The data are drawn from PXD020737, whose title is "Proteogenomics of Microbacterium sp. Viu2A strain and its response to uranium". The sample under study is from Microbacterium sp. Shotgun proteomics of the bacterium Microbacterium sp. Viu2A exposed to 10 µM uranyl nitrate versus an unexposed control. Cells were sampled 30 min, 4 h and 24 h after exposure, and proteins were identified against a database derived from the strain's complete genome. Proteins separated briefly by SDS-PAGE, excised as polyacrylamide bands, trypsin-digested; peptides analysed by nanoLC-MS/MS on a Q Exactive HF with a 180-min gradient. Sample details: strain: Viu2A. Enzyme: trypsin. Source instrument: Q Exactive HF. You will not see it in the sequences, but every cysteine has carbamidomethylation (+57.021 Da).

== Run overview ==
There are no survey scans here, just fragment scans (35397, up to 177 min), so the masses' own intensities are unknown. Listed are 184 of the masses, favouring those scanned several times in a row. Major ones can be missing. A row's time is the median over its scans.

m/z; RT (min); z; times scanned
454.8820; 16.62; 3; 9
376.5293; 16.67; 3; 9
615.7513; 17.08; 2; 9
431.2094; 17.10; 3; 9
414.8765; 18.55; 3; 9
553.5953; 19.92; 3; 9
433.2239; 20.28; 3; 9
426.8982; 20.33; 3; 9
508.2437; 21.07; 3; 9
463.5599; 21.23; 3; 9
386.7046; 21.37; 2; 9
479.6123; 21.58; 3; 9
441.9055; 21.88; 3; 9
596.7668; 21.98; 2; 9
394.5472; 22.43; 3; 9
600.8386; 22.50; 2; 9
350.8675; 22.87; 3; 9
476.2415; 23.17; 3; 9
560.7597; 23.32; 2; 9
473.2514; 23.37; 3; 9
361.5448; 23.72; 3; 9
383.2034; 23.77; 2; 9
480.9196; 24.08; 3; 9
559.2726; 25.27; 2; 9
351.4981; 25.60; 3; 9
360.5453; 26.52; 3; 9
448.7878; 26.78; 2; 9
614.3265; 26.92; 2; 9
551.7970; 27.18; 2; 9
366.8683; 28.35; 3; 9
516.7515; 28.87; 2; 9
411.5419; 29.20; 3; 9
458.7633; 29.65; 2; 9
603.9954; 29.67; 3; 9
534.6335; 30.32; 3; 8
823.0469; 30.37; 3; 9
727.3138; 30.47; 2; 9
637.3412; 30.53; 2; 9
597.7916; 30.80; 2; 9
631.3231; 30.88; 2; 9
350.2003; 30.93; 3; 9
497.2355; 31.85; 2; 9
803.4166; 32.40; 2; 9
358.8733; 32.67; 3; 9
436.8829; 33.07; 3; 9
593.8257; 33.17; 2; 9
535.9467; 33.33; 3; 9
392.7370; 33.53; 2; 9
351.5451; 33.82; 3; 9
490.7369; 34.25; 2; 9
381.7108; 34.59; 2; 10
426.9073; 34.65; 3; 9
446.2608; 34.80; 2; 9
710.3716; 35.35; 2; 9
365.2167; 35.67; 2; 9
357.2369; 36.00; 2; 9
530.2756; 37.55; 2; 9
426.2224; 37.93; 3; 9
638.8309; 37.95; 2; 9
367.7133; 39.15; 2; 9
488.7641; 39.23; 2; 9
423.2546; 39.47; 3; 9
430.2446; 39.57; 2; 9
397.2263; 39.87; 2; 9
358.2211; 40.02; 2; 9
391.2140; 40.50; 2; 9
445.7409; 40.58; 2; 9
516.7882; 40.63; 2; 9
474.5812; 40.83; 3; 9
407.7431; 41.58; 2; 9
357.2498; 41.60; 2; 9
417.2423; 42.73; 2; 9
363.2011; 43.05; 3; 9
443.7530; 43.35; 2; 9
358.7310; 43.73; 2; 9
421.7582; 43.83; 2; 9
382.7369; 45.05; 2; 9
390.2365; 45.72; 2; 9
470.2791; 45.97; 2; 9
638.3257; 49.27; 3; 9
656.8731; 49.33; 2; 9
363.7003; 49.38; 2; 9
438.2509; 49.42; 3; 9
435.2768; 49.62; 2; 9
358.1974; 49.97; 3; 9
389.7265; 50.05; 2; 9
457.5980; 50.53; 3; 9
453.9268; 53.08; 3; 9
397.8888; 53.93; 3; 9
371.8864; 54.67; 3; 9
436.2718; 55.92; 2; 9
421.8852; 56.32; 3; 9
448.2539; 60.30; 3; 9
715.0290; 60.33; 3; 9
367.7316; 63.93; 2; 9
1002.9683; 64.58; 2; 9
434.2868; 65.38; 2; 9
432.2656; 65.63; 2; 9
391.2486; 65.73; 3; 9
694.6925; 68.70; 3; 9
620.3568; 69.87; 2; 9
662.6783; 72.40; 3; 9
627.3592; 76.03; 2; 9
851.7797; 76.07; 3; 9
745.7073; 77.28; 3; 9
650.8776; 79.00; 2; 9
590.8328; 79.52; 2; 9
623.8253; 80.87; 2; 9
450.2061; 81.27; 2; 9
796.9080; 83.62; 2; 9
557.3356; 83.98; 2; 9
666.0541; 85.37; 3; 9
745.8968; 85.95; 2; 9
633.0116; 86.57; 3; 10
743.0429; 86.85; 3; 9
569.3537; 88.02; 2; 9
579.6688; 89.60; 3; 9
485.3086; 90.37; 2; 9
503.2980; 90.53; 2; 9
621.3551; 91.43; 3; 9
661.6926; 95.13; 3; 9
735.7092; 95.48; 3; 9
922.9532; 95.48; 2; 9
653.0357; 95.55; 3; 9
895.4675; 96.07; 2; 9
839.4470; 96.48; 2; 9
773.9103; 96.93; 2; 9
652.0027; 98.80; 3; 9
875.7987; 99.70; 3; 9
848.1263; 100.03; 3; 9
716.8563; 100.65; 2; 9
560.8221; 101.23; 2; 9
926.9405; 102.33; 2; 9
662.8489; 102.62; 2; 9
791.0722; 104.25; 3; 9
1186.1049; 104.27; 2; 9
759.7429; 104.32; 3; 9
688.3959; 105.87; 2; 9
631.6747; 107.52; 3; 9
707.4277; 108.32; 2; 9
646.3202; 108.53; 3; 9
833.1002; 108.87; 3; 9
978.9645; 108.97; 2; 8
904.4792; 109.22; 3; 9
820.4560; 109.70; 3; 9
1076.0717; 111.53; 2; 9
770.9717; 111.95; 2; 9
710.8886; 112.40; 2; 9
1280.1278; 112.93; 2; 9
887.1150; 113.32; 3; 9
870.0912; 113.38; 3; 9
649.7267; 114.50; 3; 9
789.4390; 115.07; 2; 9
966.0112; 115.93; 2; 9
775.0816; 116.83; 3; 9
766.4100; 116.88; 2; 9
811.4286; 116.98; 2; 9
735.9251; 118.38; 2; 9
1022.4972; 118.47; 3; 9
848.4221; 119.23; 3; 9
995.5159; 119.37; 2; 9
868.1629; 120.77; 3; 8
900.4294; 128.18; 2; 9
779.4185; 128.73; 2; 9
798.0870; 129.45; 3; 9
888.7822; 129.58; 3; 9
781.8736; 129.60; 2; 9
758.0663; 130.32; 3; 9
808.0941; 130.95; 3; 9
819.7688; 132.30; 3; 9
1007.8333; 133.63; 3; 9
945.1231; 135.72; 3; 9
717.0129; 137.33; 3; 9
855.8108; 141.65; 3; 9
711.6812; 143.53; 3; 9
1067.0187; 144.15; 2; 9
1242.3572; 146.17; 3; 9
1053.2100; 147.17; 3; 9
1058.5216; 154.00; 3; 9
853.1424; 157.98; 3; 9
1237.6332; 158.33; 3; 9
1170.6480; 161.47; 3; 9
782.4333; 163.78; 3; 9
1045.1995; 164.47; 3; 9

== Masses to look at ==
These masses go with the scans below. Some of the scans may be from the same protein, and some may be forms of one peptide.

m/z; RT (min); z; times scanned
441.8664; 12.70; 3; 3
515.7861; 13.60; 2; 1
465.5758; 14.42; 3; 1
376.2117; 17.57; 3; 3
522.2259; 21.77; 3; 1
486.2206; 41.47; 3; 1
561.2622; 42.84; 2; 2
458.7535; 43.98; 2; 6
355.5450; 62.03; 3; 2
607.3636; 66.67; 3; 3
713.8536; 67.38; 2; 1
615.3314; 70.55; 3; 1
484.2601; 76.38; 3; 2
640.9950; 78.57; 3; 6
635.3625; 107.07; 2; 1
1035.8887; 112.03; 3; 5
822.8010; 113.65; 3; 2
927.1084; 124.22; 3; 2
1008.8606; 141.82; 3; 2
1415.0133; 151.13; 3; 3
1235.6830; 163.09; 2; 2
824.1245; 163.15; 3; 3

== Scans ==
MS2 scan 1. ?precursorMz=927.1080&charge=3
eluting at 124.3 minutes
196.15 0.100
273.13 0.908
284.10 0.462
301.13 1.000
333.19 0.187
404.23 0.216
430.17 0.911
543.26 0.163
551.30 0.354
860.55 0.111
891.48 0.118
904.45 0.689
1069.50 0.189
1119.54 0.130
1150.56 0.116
Ranking:
  NWELVSGERPSDEEMENLIFAWK - 90%
Protein: Bifunctional phosphoribosylaminoimidazolecarboxamide formyltransferase/IMP cyclohydrolase (purH, A0ACD4B8Z2, Microbacterium maritypicum)
Fragment assignments:
196.15 0.100 unknown
273.13 0.908 a2
284.10 0.462 b2-NH3
301.13 1.000 b2
333.19 0.187 y2
404.23 0.216 y3
430.17 0.911 b3
543.26 0.163 b4
551.30 0.354 y4
860.55 0.111 unknown
891.48 0.118 unknown
904.45 0.689 unknown
1069.50 0.189 y18 2+
1119.54 0.130 unknown
1150.56 0.116 b10-H2O

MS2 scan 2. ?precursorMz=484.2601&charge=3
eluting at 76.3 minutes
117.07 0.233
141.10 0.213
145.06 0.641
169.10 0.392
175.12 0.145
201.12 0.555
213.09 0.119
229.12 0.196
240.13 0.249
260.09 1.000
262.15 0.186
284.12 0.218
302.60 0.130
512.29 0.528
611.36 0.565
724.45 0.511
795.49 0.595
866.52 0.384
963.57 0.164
Ranking:
  SGDIDPAALVHLSR - 99%
Protein: Acetate kinase (ackA, A0AAJ5V9T1, Microbacterium maritypicum)
Fragment assignments:
117.07 0.233 a2
141.10 0.213 internal PA-CO
145.06 0.641 b2
169.10 0.392 internal PA
175.12 0.145 y1
201.12 0.555 internal LS
213.09 0.119 internal DP
229.12 0.196 internal DI
240.13 0.249 internal PAA
260.09 1.000 b3
262.15 0.186 y2
284.12 0.218 internal DPA
302.60 0.130 unknown
512.29 0.528 y4
611.36 0.565 y5
724.45 0.511 y6
795.49 0.595 y7
866.52 0.384 y8
963.57 0.164 y9

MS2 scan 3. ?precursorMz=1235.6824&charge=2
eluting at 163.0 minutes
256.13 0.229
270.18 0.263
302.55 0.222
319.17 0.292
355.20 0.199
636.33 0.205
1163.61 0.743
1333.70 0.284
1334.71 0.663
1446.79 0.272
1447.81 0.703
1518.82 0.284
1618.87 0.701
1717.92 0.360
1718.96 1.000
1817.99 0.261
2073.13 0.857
Ranking:
  GIVEPGTVVTALVAGGEEVFLLGSR - 90%
Protein: Transcription elongation factor GreA (greA, A0A4Y4B593, Microbacterium maritypicum)
Fragment assignments:
256.13 0.229 internal PGT
270.18 0.263 b3
302.55 0.222 unknown
319.17 0.292 y3
355.20 0.199 internal PGTV
636.33 0.205 b7-H2O
1163.61 0.743 y11
1333.70 0.284 y13
1334.71 0.663 unknown
1446.79 0.272 y14
1447.81 0.703 unknown
1518.82 0.284 unknown
1618.87 0.701 y16
1717.92 0.360 y17
1718.96 1.000 unknown
1817.99 0.261 unknown
2073.13 0.857 unknown

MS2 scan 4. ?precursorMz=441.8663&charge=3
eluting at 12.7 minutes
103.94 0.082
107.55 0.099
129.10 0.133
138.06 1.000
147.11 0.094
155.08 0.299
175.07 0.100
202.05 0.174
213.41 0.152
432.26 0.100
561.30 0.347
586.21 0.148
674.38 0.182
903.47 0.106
Ranking:
  AM[+15.9949]DSNDLEREK - 99%
Protein: Translational GTPase TypA (typA, A0ACD4B2Q7, Microbacterium maritypicum)
Fragment assignments:
103.94 0.082 unknown
107.55 0.099 unknown
129.10 0.133 y1-H2O
138.06 1.000 unknown
147.11 0.094 y1
155.08 0.299 b2-CH4SO
175.07 0.100 unknown
202.05 0.174 unknown
213.41 0.152 unknown
432.26 0.100 y3
561.30 0.347 y4
586.21 0.148 b6-CH4SO
674.38 0.182 y5
903.47 0.106 y7

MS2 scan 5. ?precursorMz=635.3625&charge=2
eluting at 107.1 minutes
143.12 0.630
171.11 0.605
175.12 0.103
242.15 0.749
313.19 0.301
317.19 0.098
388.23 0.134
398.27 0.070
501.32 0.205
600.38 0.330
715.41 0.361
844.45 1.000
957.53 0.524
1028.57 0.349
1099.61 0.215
Ranking:
  GIAALEDVLAAAR - 99%
Protein: Orotidine-5'-phosphate decarboxylase (pyrF, A0AAJ5VE74, Microbacterium maritypicum)
Fragment assignments:
143.12 0.630 a2
171.11 0.605 b2
175.12 0.103 y1
242.15 0.749 b3
313.19 0.301 b4
317.19 0.098 y3
388.23 0.134 y4
398.27 0.070 unknown
501.32 0.205 y5
600.38 0.330 y6
715.41 0.361 y7
844.45 1.000 y8
957.53 0.524 y9
1028.57 0.349 y10
1099.61 0.215 y11

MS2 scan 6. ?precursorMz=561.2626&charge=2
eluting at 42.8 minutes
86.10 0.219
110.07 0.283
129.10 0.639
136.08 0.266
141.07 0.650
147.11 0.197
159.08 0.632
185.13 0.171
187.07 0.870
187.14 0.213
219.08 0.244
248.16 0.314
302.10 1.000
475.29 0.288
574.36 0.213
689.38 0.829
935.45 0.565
Ranking:
  ADDMDVNITK - 99%
Protein: Translational GTPase TypA (typA, A0ACD4B2Q7, Microbacterium maritypicum)
Fragment assignments:
86.10 0.219 L/I immonium
110.07 0.283 unknown
129.10 0.639 y1-H2O
136.08 0.266 unknown
141.07 0.650 unknown
147.11 0.197 y1
159.08 0.632 a2
185.13 0.171 unknown
187.07 0.870 b2
187.14 0.213 unknown
219.08 0.244 unknown
248.16 0.314 y2
302.10 1.000 b3
475.29 0.288 y4
574.36 0.213 y5
689.38 0.829 y6
935.45 0.565 y8

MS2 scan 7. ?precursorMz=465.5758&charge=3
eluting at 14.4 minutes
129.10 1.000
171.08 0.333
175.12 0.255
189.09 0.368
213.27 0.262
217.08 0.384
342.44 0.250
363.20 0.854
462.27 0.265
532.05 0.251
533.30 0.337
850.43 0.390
Ranking:
  TDTLKSESAVSTR - 90%
Protein: Sugar ABC transporter permease (MLI01_04570, A0A4Y4B4E5, Microbacterium maritypicum)
Fragment assignments:
129.10 1.000 unknown
171.08 0.333 unknown
175.12 0.255 y1
189.09 0.368 a2
213.27 0.262 unknown
217.08 0.384 b2
342.44 0.250 unknown
363.20 0.854 y3
462.27 0.265 y4
532.05 0.251 unknown
533.30 0.337 y5
850.43 0.390 unknown

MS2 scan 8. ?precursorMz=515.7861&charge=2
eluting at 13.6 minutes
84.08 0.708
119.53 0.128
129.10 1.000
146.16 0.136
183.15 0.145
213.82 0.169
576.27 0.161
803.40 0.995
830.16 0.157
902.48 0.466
Ranking:
  KVNLDANTR - 90%
Protein: Translational GTPase TypA (typA, A0ACD4B2Q7, Microbacterium maritypicum)
Fragment assignments:
84.08 0.708 K-NH3 immonium
119.53 0.128 unknown
129.10 1.000 unknown
146.16 0.136 unknown
183.15 0.145 unknown
213.82 0.169 unknown
576.27 0.161 y5
803.40 0.995 y7
830.16 0.157 unknown
902.48 0.466 y8

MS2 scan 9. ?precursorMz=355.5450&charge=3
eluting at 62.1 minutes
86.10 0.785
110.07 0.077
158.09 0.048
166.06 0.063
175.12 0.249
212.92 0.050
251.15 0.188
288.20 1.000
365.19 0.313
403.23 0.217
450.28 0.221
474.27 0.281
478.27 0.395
Ranking:
  IHGGLLADLR - 99%
Protein: Bifunctional phosphoribosylaminoimidazolecarboxamide formyltransferase/IMP cyclohydrolase (purH, A0ACD4B8Z2, Microbacterium maritypicum)
Fragment assignments:
86.10 0.785 L/I immonium
110.07 0.077 H immonium
158.09 0.048 y1-NH3
166.06 0.063 unknown
175.12 0.249 y1
212.92 0.050 unknown
251.15 0.188 b2
288.20 1.000 y2
365.19 0.313 b4
403.23 0.217 y3
450.28 0.221 a5
474.27 0.281 y4
478.27 0.395 b5

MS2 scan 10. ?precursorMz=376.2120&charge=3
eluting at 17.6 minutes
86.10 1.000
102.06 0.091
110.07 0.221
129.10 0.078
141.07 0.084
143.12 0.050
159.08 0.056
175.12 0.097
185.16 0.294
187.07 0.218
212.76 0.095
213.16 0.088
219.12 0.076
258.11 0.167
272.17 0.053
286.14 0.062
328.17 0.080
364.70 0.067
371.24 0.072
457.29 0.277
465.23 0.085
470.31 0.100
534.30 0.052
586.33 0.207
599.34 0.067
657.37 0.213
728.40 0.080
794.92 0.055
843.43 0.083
Ranking:
  IVADAAEGKRP - 99%
Protein: YdeI/OmpD-associated family protein (NMQ05_16495, A0ACD4B556, Microbacterium maritypicum)
Fragment assignments:
86.10 1.000 L/I immonium
102.06 0.091 E immonium
110.07 0.221 unknown
129.10 0.078 unknown
141.07 0.084 unknown
143.12 0.050 unknown
159.08 0.056 internal AD-CO
175.12 0.097 unknown
185.16 0.294 a2
187.07 0.218 internal AD
212.76 0.095 unknown
213.16 0.088 b2
219.12 0.076 unknown
258.11 0.167 internal ADA
272.17 0.053 y2
286.14 0.062 internal VAD
328.17 0.080 unknown
364.70 0.067 y7 2+
371.24 0.072 unknown
457.29 0.277 y4
465.23 0.085 unknown
470.31 0.100 unknown
534.30 0.052 unknown
586.33 0.207 y5
599.34 0.067 unknown
657.37 0.213 y6
728.40 0.080 y7
794.92 0.055 unknown
843.43 0.083 y8

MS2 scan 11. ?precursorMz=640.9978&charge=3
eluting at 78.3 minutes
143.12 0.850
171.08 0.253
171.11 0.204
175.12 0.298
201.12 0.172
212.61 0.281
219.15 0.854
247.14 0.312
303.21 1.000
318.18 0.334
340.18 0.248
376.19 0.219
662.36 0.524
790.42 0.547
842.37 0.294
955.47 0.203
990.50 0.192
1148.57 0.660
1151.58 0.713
Ranking:
  GLFVEVQGTAEGAPFDKR - 90%
Protein: Ribonuclease PH (rph, A0A2T7WT66, Microbacterium testaceum)
Fragment assignments:
143.12 0.850 a2
171.08 0.253 unknown
171.11 0.204 b2
175.12 0.298 y1
201.12 0.172 unknown
212.61 0.281 unknown
219.15 0.854 internal FV-CO
247.14 0.312 internal FV
303.21 1.000 y2
318.18 0.334 b3
340.18 0.248 unknown
376.19 0.219 internal FVE
662.36 0.524 y5
790.42 0.547 y7
842.37 0.294 unknown
955.47 0.203 unknown
990.50 0.192 y9
1148.57 0.660 y11
1151.58 0.713 unknown

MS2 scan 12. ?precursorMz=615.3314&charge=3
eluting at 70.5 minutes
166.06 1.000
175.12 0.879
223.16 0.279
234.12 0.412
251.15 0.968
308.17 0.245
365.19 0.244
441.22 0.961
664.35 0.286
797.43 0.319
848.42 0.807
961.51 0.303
Against scan 9, this peptide measures about 779.36 Da heavier. Recurring here: scan 9's b2, b4 and y1.
Ranking:
  IHGGLLADLRLEDHER - 90%
Protein: Bifunctional phosphoribosylaminoimidazolecarboxamide formyltransferase/IMP cyclohydrolase (purH, A0ACD4B8Z2, Microbacterium maritypicum)
Fragment assignments:
166.06 1.000 unknown
175.12 0.879 y1
223.16 0.279 a2
234.12 0.412 unknown
251.15 0.968 b2
308.17 0.245 b3
365.19 0.244 b4
441.22 0.961 y3
664.35 0.286 unknown
797.43 0.319 y14 2+
848.42 0.807 unknown
961.51 0.303 unknown

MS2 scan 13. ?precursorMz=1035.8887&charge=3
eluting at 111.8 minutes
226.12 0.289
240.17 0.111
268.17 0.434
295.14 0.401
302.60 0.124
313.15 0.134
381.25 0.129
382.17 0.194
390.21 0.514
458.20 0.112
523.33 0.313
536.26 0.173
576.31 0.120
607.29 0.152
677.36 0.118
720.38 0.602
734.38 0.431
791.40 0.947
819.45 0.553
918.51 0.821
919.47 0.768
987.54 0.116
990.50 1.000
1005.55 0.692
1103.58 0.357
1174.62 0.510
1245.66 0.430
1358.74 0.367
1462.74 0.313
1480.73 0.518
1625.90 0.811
Ranking:
  NHANVAIVVSPQSYPGIIAALAQGGTSVSQR - 99%
Protein: Bifunctional phosphoribosylaminoimidazolecarboxamide formyltransferase/IMP cyclohydrolase (purH, A0ACD4B8Z2, Microbacterium maritypicum)
Fragment assignments:
226.12 0.289 internal PQ
240.17 0.111 unknown
268.17 0.434 internal PGI
295.14 0.401 internal SPQ-H2O
302.60 0.124 unknown
313.15 0.134 internal SPQ
381.25 0.129 unknown
382.17 0.194 unknown
390.21 0.514 y3
458.20 0.112 unknown
523.33 0.313 internal PGIIAA
536.26 0.173 b5
576.31 0.120 y5
607.29 0.152 b6
677.36 0.118 y6
720.38 0.602 b7
734.38 0.431 y7
791.40 0.947 y8
819.45 0.553 b8
918.51 0.821 b9
919.47 0.768 unknown
987.54 0.116 b10-H2O
990.50 1.000 y10
1005.55 0.692 b10
1103.58 0.357 y11
1174.62 0.510 y12
1245.66 0.430 y13
1358.74 0.367 y14
1462.74 0.313 b14-H2O
1480.73 0.518 unknown
1625.90 0.811 y17

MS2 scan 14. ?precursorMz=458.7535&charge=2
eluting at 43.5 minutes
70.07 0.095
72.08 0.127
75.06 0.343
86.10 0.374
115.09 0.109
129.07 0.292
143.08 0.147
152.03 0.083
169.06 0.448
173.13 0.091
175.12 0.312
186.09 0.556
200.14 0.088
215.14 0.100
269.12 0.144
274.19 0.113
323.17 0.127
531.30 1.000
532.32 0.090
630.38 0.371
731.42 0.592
Ranking:
  GQTVAWVR - 99%
Protein: Translational GTPase TypA (typA, A0ACD4B2Q7, Microbacterium maritypicum)
Fragment assignments:
70.07 0.095 unknown
72.08 0.127 V immonium
75.06 0.343 unknown
86.10 0.374 unknown
115.09 0.109 unknown
129.07 0.292 unknown
143.08 0.147 unknown
152.03 0.083 unknown
169.06 0.448 b2-NH3
173.13 0.091 unknown
175.12 0.312 y1
186.09 0.556 b2
200.14 0.088 unknown
215.14 0.100 unknown
269.12 0.144 b3-H2O
274.19 0.113 y2
323.17 0.127 unknown
531.30 1.000 y4
532.32 0.090 unknown
630.38 0.371 y5
731.42 0.592 y6

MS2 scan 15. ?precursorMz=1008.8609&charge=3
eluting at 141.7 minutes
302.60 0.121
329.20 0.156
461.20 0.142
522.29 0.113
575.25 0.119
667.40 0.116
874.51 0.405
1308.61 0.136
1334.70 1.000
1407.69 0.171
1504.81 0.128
Ranking:
  M[+15.9949]AENLKDIFTEVIVAPSFEPAALEVFK - 90%
Protein: Bifunctional phosphoribosylaminoimidazolecarboxamide formyltransferase/IMP cyclohydrolase (purH, A0ACD4B8Z2, Microbacterium maritypicum)
Fragment assignments:
302.60 0.121 unknown
329.20 0.156 unknown
461.20 0.142 internal PSFE
522.29 0.113 y4
575.25 0.119 b5
667.40 0.116 unknown
874.51 0.405 y8
1308.61 0.136 b11
1334.70 1.000 y12
1407.69 0.171 b12
1504.81 0.128 y14

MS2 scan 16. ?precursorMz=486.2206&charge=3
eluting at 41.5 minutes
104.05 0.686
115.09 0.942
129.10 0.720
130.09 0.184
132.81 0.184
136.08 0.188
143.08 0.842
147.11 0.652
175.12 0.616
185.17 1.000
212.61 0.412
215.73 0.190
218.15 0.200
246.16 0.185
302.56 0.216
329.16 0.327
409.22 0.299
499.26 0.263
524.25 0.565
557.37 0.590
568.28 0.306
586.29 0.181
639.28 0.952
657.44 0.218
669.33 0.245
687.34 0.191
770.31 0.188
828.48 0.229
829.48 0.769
Ranking:
  RGDIGSTMDDYAR - 99%
Protein: Orotidine-5'-phosphate decarboxylase (pyrF, A0AAJ5VE74, Microbacterium maritypicum)
Fragment assignments:
104.05 0.686 M immonium
115.09 0.942 unknown
129.10 0.720 unknown
130.09 0.184 unknown
132.81 0.184 unknown
136.08 0.188 Y immonium
143.08 0.842 unknown
147.11 0.652 unknown
175.12 0.616 y1
185.17 1.000 unknown
212.61 0.412 unknown
215.73 0.190 unknown
218.15 0.200 unknown
246.16 0.185 y2
302.56 0.216 unknown
329.16 0.327 b3
409.22 0.299 y3
499.26 0.263 b5
524.25 0.565 y4
557.37 0.590 unknown
568.28 0.306 b6-H2O
586.29 0.181 b6
639.28 0.952 y5
657.44 0.218 unknown
669.33 0.245 b7-H2O
687.34 0.191 b7
770.31 0.188 y6
828.48 0.229 unknown
829.48 0.769 unknown

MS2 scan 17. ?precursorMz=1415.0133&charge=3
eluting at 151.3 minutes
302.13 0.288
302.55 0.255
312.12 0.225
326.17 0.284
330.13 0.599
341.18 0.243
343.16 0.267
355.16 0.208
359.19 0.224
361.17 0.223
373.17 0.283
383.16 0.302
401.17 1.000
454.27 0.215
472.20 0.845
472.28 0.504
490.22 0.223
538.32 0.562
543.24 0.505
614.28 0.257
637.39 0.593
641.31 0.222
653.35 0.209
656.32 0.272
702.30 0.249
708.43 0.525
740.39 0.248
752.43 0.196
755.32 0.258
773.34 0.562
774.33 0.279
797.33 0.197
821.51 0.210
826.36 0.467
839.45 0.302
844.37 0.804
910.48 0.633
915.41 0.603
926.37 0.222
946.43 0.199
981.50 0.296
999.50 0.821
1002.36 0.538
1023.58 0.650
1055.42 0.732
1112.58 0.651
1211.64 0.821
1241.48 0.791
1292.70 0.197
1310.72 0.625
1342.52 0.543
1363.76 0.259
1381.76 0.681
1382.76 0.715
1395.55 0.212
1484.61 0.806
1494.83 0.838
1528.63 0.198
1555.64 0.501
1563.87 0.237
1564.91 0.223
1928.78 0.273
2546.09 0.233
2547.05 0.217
Ranking: no confident match

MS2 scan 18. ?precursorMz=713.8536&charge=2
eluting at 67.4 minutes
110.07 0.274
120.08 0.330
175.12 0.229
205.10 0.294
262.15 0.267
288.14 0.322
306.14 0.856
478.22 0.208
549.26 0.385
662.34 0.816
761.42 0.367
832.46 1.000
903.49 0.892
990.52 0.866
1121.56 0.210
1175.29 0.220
Ranking:
  FGTMSAAVIASESR - 99%
Protein: Orotidine-5'-phosphate decarboxylase (pyrF, A0AAJ5VE74, Microbacterium maritypicum)
Fragment assignments:
110.07 0.274 unknown
120.08 0.330 F immonium
175.12 0.229 y1
205.10 0.294 b2
262.15 0.267 y2
288.14 0.322 b3-H2O
306.14 0.856 b3
478.22 0.208 y4
549.26 0.385 y5
662.34 0.816 y6
761.42 0.367 y7
832.46 1.000 y8
903.49 0.892 y9
990.52 0.866 y10
1121.56 0.210 y11
1175.29 0.220 unknown

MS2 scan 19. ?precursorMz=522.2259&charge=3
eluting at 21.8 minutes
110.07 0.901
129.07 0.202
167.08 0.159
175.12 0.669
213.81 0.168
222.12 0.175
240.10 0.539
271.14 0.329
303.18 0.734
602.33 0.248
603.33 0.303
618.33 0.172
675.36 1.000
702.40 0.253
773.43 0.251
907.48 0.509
Ranking:
  M[+15.9949]ENM[+15.9949]TNHGTGWVR - 90%
Protein: Translational GTPase TypA (typA, A0ACD4B2Q7, Microbacterium maritypicum)
Fragment assignments:
110.07 0.901 H immonium
129.07 0.202 unknown
167.08 0.159 unknown
175.12 0.669 y1
213.81 0.168 unknown
222.12 0.175 y3-NH3 2+
240.10 0.539 unknown
271.14 0.329 unknown
303.18 0.734 unknown
602.33 0.248 unknown
603.33 0.303 unknown
618.33 0.172 y5
675.36 1.000 y6
702.40 0.253 unknown
773.43 0.251 unknown
907.48 0.509 unknown

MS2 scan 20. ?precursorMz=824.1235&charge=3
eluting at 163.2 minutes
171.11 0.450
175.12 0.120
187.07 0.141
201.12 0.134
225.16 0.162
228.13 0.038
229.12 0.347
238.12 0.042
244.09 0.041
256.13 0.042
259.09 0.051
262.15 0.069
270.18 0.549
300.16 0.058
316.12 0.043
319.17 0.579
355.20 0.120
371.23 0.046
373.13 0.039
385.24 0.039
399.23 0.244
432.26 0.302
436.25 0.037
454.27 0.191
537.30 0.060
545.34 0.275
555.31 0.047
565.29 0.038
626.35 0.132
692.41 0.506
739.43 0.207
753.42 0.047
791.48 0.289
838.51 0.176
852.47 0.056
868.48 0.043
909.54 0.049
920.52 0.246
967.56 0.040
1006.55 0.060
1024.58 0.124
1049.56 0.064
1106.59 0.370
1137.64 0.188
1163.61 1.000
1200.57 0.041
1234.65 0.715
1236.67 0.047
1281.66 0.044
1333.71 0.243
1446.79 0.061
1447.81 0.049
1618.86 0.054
Same neutral mass as scan 3, in a different charge state and at about the same time. Shared peaks include that scan's b3, y3, y11, y13, y14 and y16.
Ranking:
  GIVEPGTVVTALVAGGEEVFLLGSR - 99%
Protein: Transcription elongation factor GreA (greA, A0A4Y4B593, Microbacterium maritypicum)
Fragment assignments:
171.11 0.450 b2
175.12 0.120 y1
187.07 0.141 internal GE
201.12 0.134 internal TV
225.16 0.162 unknown
228.13 0.038 internal VAG
229.12 0.347 internal VE
238.12 0.042 internal PGT-H2O
244.09 0.041 internal GGE
256.13 0.042 internal PGT
259.09 0.051 internal EE
262.15 0.069 y2
270.18 0.549 b3
300.16 0.058 unknown
316.12 0.043 unknown
319.17 0.579 y3
355.20 0.120 internal PGTV
371.23 0.046 a4
373.13 0.039 internal GGEE
385.24 0.039 internal VTAL
399.23 0.244 b4
432.26 0.302 y4
436.25 0.037 unknown
454.27 0.191 internal PGTVV
537.30 0.060 unknown
545.34 0.275 y5
555.31 0.047 internal PGTVVT
565.29 0.038 unknown
626.35 0.132 unknown
692.41 0.506 y6
739.43 0.207 unknown
753.42 0.047 b8
791.48 0.289 y7
838.51 0.176 unknown
852.47 0.056 b9
868.48 0.043 unknown
909.54 0.049 unknown
920.52 0.246 y8
967.56 0.040 unknown
1006.55 0.060 b11-H2O
1024.58 0.124 b11
1049.56 0.064 y9
1106.59 0.370 y10
1137.64 0.188 b12
1163.61 1.000 y11
1200.57 0.041 unknown
1234.65 0.715 y12
1236.67 0.047 unknown
1281.66 0.044 unknown
1333.71 0.243 y13
1446.79 0.061 y14
1447.81 0.049 unknown
1618.86 0.054 y16

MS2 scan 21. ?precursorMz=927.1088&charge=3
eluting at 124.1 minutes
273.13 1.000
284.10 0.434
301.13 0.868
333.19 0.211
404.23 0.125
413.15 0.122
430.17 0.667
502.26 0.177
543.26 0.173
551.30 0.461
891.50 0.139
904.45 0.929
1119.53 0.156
Same precursor as scan 1 and at about the same time. Recurring here: scan 1's b2, b3, b4, y2, y3 and y4.
Ranking:
  NWELVSGERPSDEEMENLIFAWK - 90%
Protein: Bifunctional phosphoribosylaminoimidazolecarboxamide formyltransferase/IMP cyclohydrolase (purH, A0ACD4B8Z2, Microbacterium maritypicum)
Fragment assignments:
273.13 1.000 a2
284.10 0.434 b2-NH3
301.13 0.868 b2
333.19 0.211 y2
404.23 0.125 y3
413.15 0.122 b3-NH3
430.17 0.667 b3
502.26 0.177 y8-NH3 2+
543.26 0.173 b4
551.30 0.461 y4
891.50 0.139 y7
904.45 0.929 unknown
1119.53 0.156 unknown

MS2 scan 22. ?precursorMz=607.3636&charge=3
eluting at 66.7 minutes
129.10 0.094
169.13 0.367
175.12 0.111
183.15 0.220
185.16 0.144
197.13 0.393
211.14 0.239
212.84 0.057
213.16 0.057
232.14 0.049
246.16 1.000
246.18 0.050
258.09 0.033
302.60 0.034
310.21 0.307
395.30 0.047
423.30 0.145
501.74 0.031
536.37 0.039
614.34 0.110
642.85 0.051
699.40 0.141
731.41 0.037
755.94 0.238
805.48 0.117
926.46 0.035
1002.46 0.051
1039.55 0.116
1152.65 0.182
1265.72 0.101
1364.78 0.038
Ranking:
  LPVILLVNKTDRPDAR - 90%
Protein: Translational GTPase TypA (typA, A0ACD4B2Q7, Microbacterium maritypicum)
Fragment assignments:
129.10 0.094 unknown
169.13 0.367 internal PV-CO
175.12 0.111 y1
183.15 0.220 a2
185.16 0.144 internal VI-CO
197.13 0.393 internal PV
211.14 0.239 b2
212.84 0.057 unknown
213.16 0.057 internal VI
232.14 0.049 unknown
246.16 1.000 y2
246.18 0.050 unknown
258.09 0.033 unknown
302.60 0.034 unknown
310.21 0.307 b3
395.30 0.047 a4
423.30 0.145 b4
501.74 0.031 unknown
536.37 0.039 b5
614.34 0.110 y5
642.85 0.051 y11 2+
699.40 0.141 y12 2+
731.41 0.037 unknown
755.94 0.238 y13 2+
805.48 0.117 y14 2+
926.46 0.035 unknown
1002.46 0.051 unknown
1039.55 0.116 unknown
1152.65 0.182 unknown
1265.72 0.101 unknown
1364.78 0.038 unknown

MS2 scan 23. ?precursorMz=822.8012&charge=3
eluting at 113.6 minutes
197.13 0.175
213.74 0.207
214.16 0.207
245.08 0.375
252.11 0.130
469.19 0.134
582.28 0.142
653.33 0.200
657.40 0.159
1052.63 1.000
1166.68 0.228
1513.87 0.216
Ranking:
  QIDELAVLAPLHNPANLAGIVAAR - 60%
Protein: Acetate kinase (ackA, A0AAJ5V9T1, Microbacterium maritypicum), if the peptide is right
Fragment assignments:
197.13 0.175 unknown
213.74 0.207 unknown
214.16 0.207 a2
245.08 0.375 internal DE
252.11 0.130 internal HN
469.19 0.134 b4-NH3
582.28 0.142 b5-NH3
653.33 0.200 unknown
657.40 0.159 y7
1052.63 1.000 y11
1166.68 0.228 y12
1513.87 0.216 y15

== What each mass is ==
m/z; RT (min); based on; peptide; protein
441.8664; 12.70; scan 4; AM[+15.9949]DSNDLEREK; typA
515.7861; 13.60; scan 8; KVNLDANTR; typA
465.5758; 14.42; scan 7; TDTLKSESAVSTR; Sugar ABC transporter permease (A0A4Y4B4E5)
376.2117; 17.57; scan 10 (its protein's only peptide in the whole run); IVADAAEGKRP; YdeI/OmpD-associated family protein (A0ACD4B556) (rests on one peptide)
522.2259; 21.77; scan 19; M[+15.9949]ENM[+15.9949]TNHGTGWVR; typA
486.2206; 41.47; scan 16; RGDIGSTMDDYAR; pyrF
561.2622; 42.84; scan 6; ADDMDVNITK; typA
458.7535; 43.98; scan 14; GQTVAWVR; typA
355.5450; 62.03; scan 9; IHGGLLADLR; purH
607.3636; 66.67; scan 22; LPVILLVNKTDRPDAR; typA
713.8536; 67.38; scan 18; FGTMSAAVIASESR; pyrF
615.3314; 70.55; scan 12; IHGGLLADLRLEDHER; purH
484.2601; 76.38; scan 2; SGDIDPAALVHLSR; ackA
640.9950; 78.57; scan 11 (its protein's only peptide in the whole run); GLFVEVQGTAEGAPFDKR; rph (rests on one peptide)
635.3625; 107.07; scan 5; GIAALEDVLAAAR; pyrF
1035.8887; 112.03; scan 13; NHANVAIVVSPQSYPGIIAALAQGGTSVSQR; purH
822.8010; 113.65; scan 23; QIDELAVLAPLHNPANLAGIVAAR (uncertain); ackA, if the peptide is right
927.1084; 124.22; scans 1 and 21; NWELVSGERPSDEEMENLIFAWK; purH
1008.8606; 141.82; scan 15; M[+15.9949]AENLKDIFTEVIVAPSFEPAALEVFK; purH
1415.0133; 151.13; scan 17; unlabelled; -
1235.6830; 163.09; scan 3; GIVEPGTVVTALVAGGEEVFLLGSR; greA
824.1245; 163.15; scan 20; GIVEPGTVVTALVAGGEEVFLLGSR; greA

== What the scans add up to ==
- Scans 1, 9, 12, 13, 15 and 21: 5 peptides of Bifunctional phosphoribosylaminoimidazolecarboxamide formyltransferase/IMP cyclohydrolase (purH, A0ACD4B8Z2, Microbacterium maritypicum). These scans cover residues 87-102, 153-183, 337-363 and 409-431 of its 535 residues.
- Scans 4, 6, 8, 14, 19 and 22: 6 peptides of Translational GTPase TypA (typA, A0ACD4B2Q7, Microbacterium maritypicum). These scans cover residues 46-56, 132-147, 260-267, 453-465, 556-565 and 615-623 of its 637 residues.
- Scans 5, 16 and 18: 3 peptides of Orotidine-5'-phosphate decarboxylase (pyrF, A0AAJ5VE74, Microbacterium maritypicum). These scans cover residues 74-86, 98-110 and 241-254 of its 281 residues.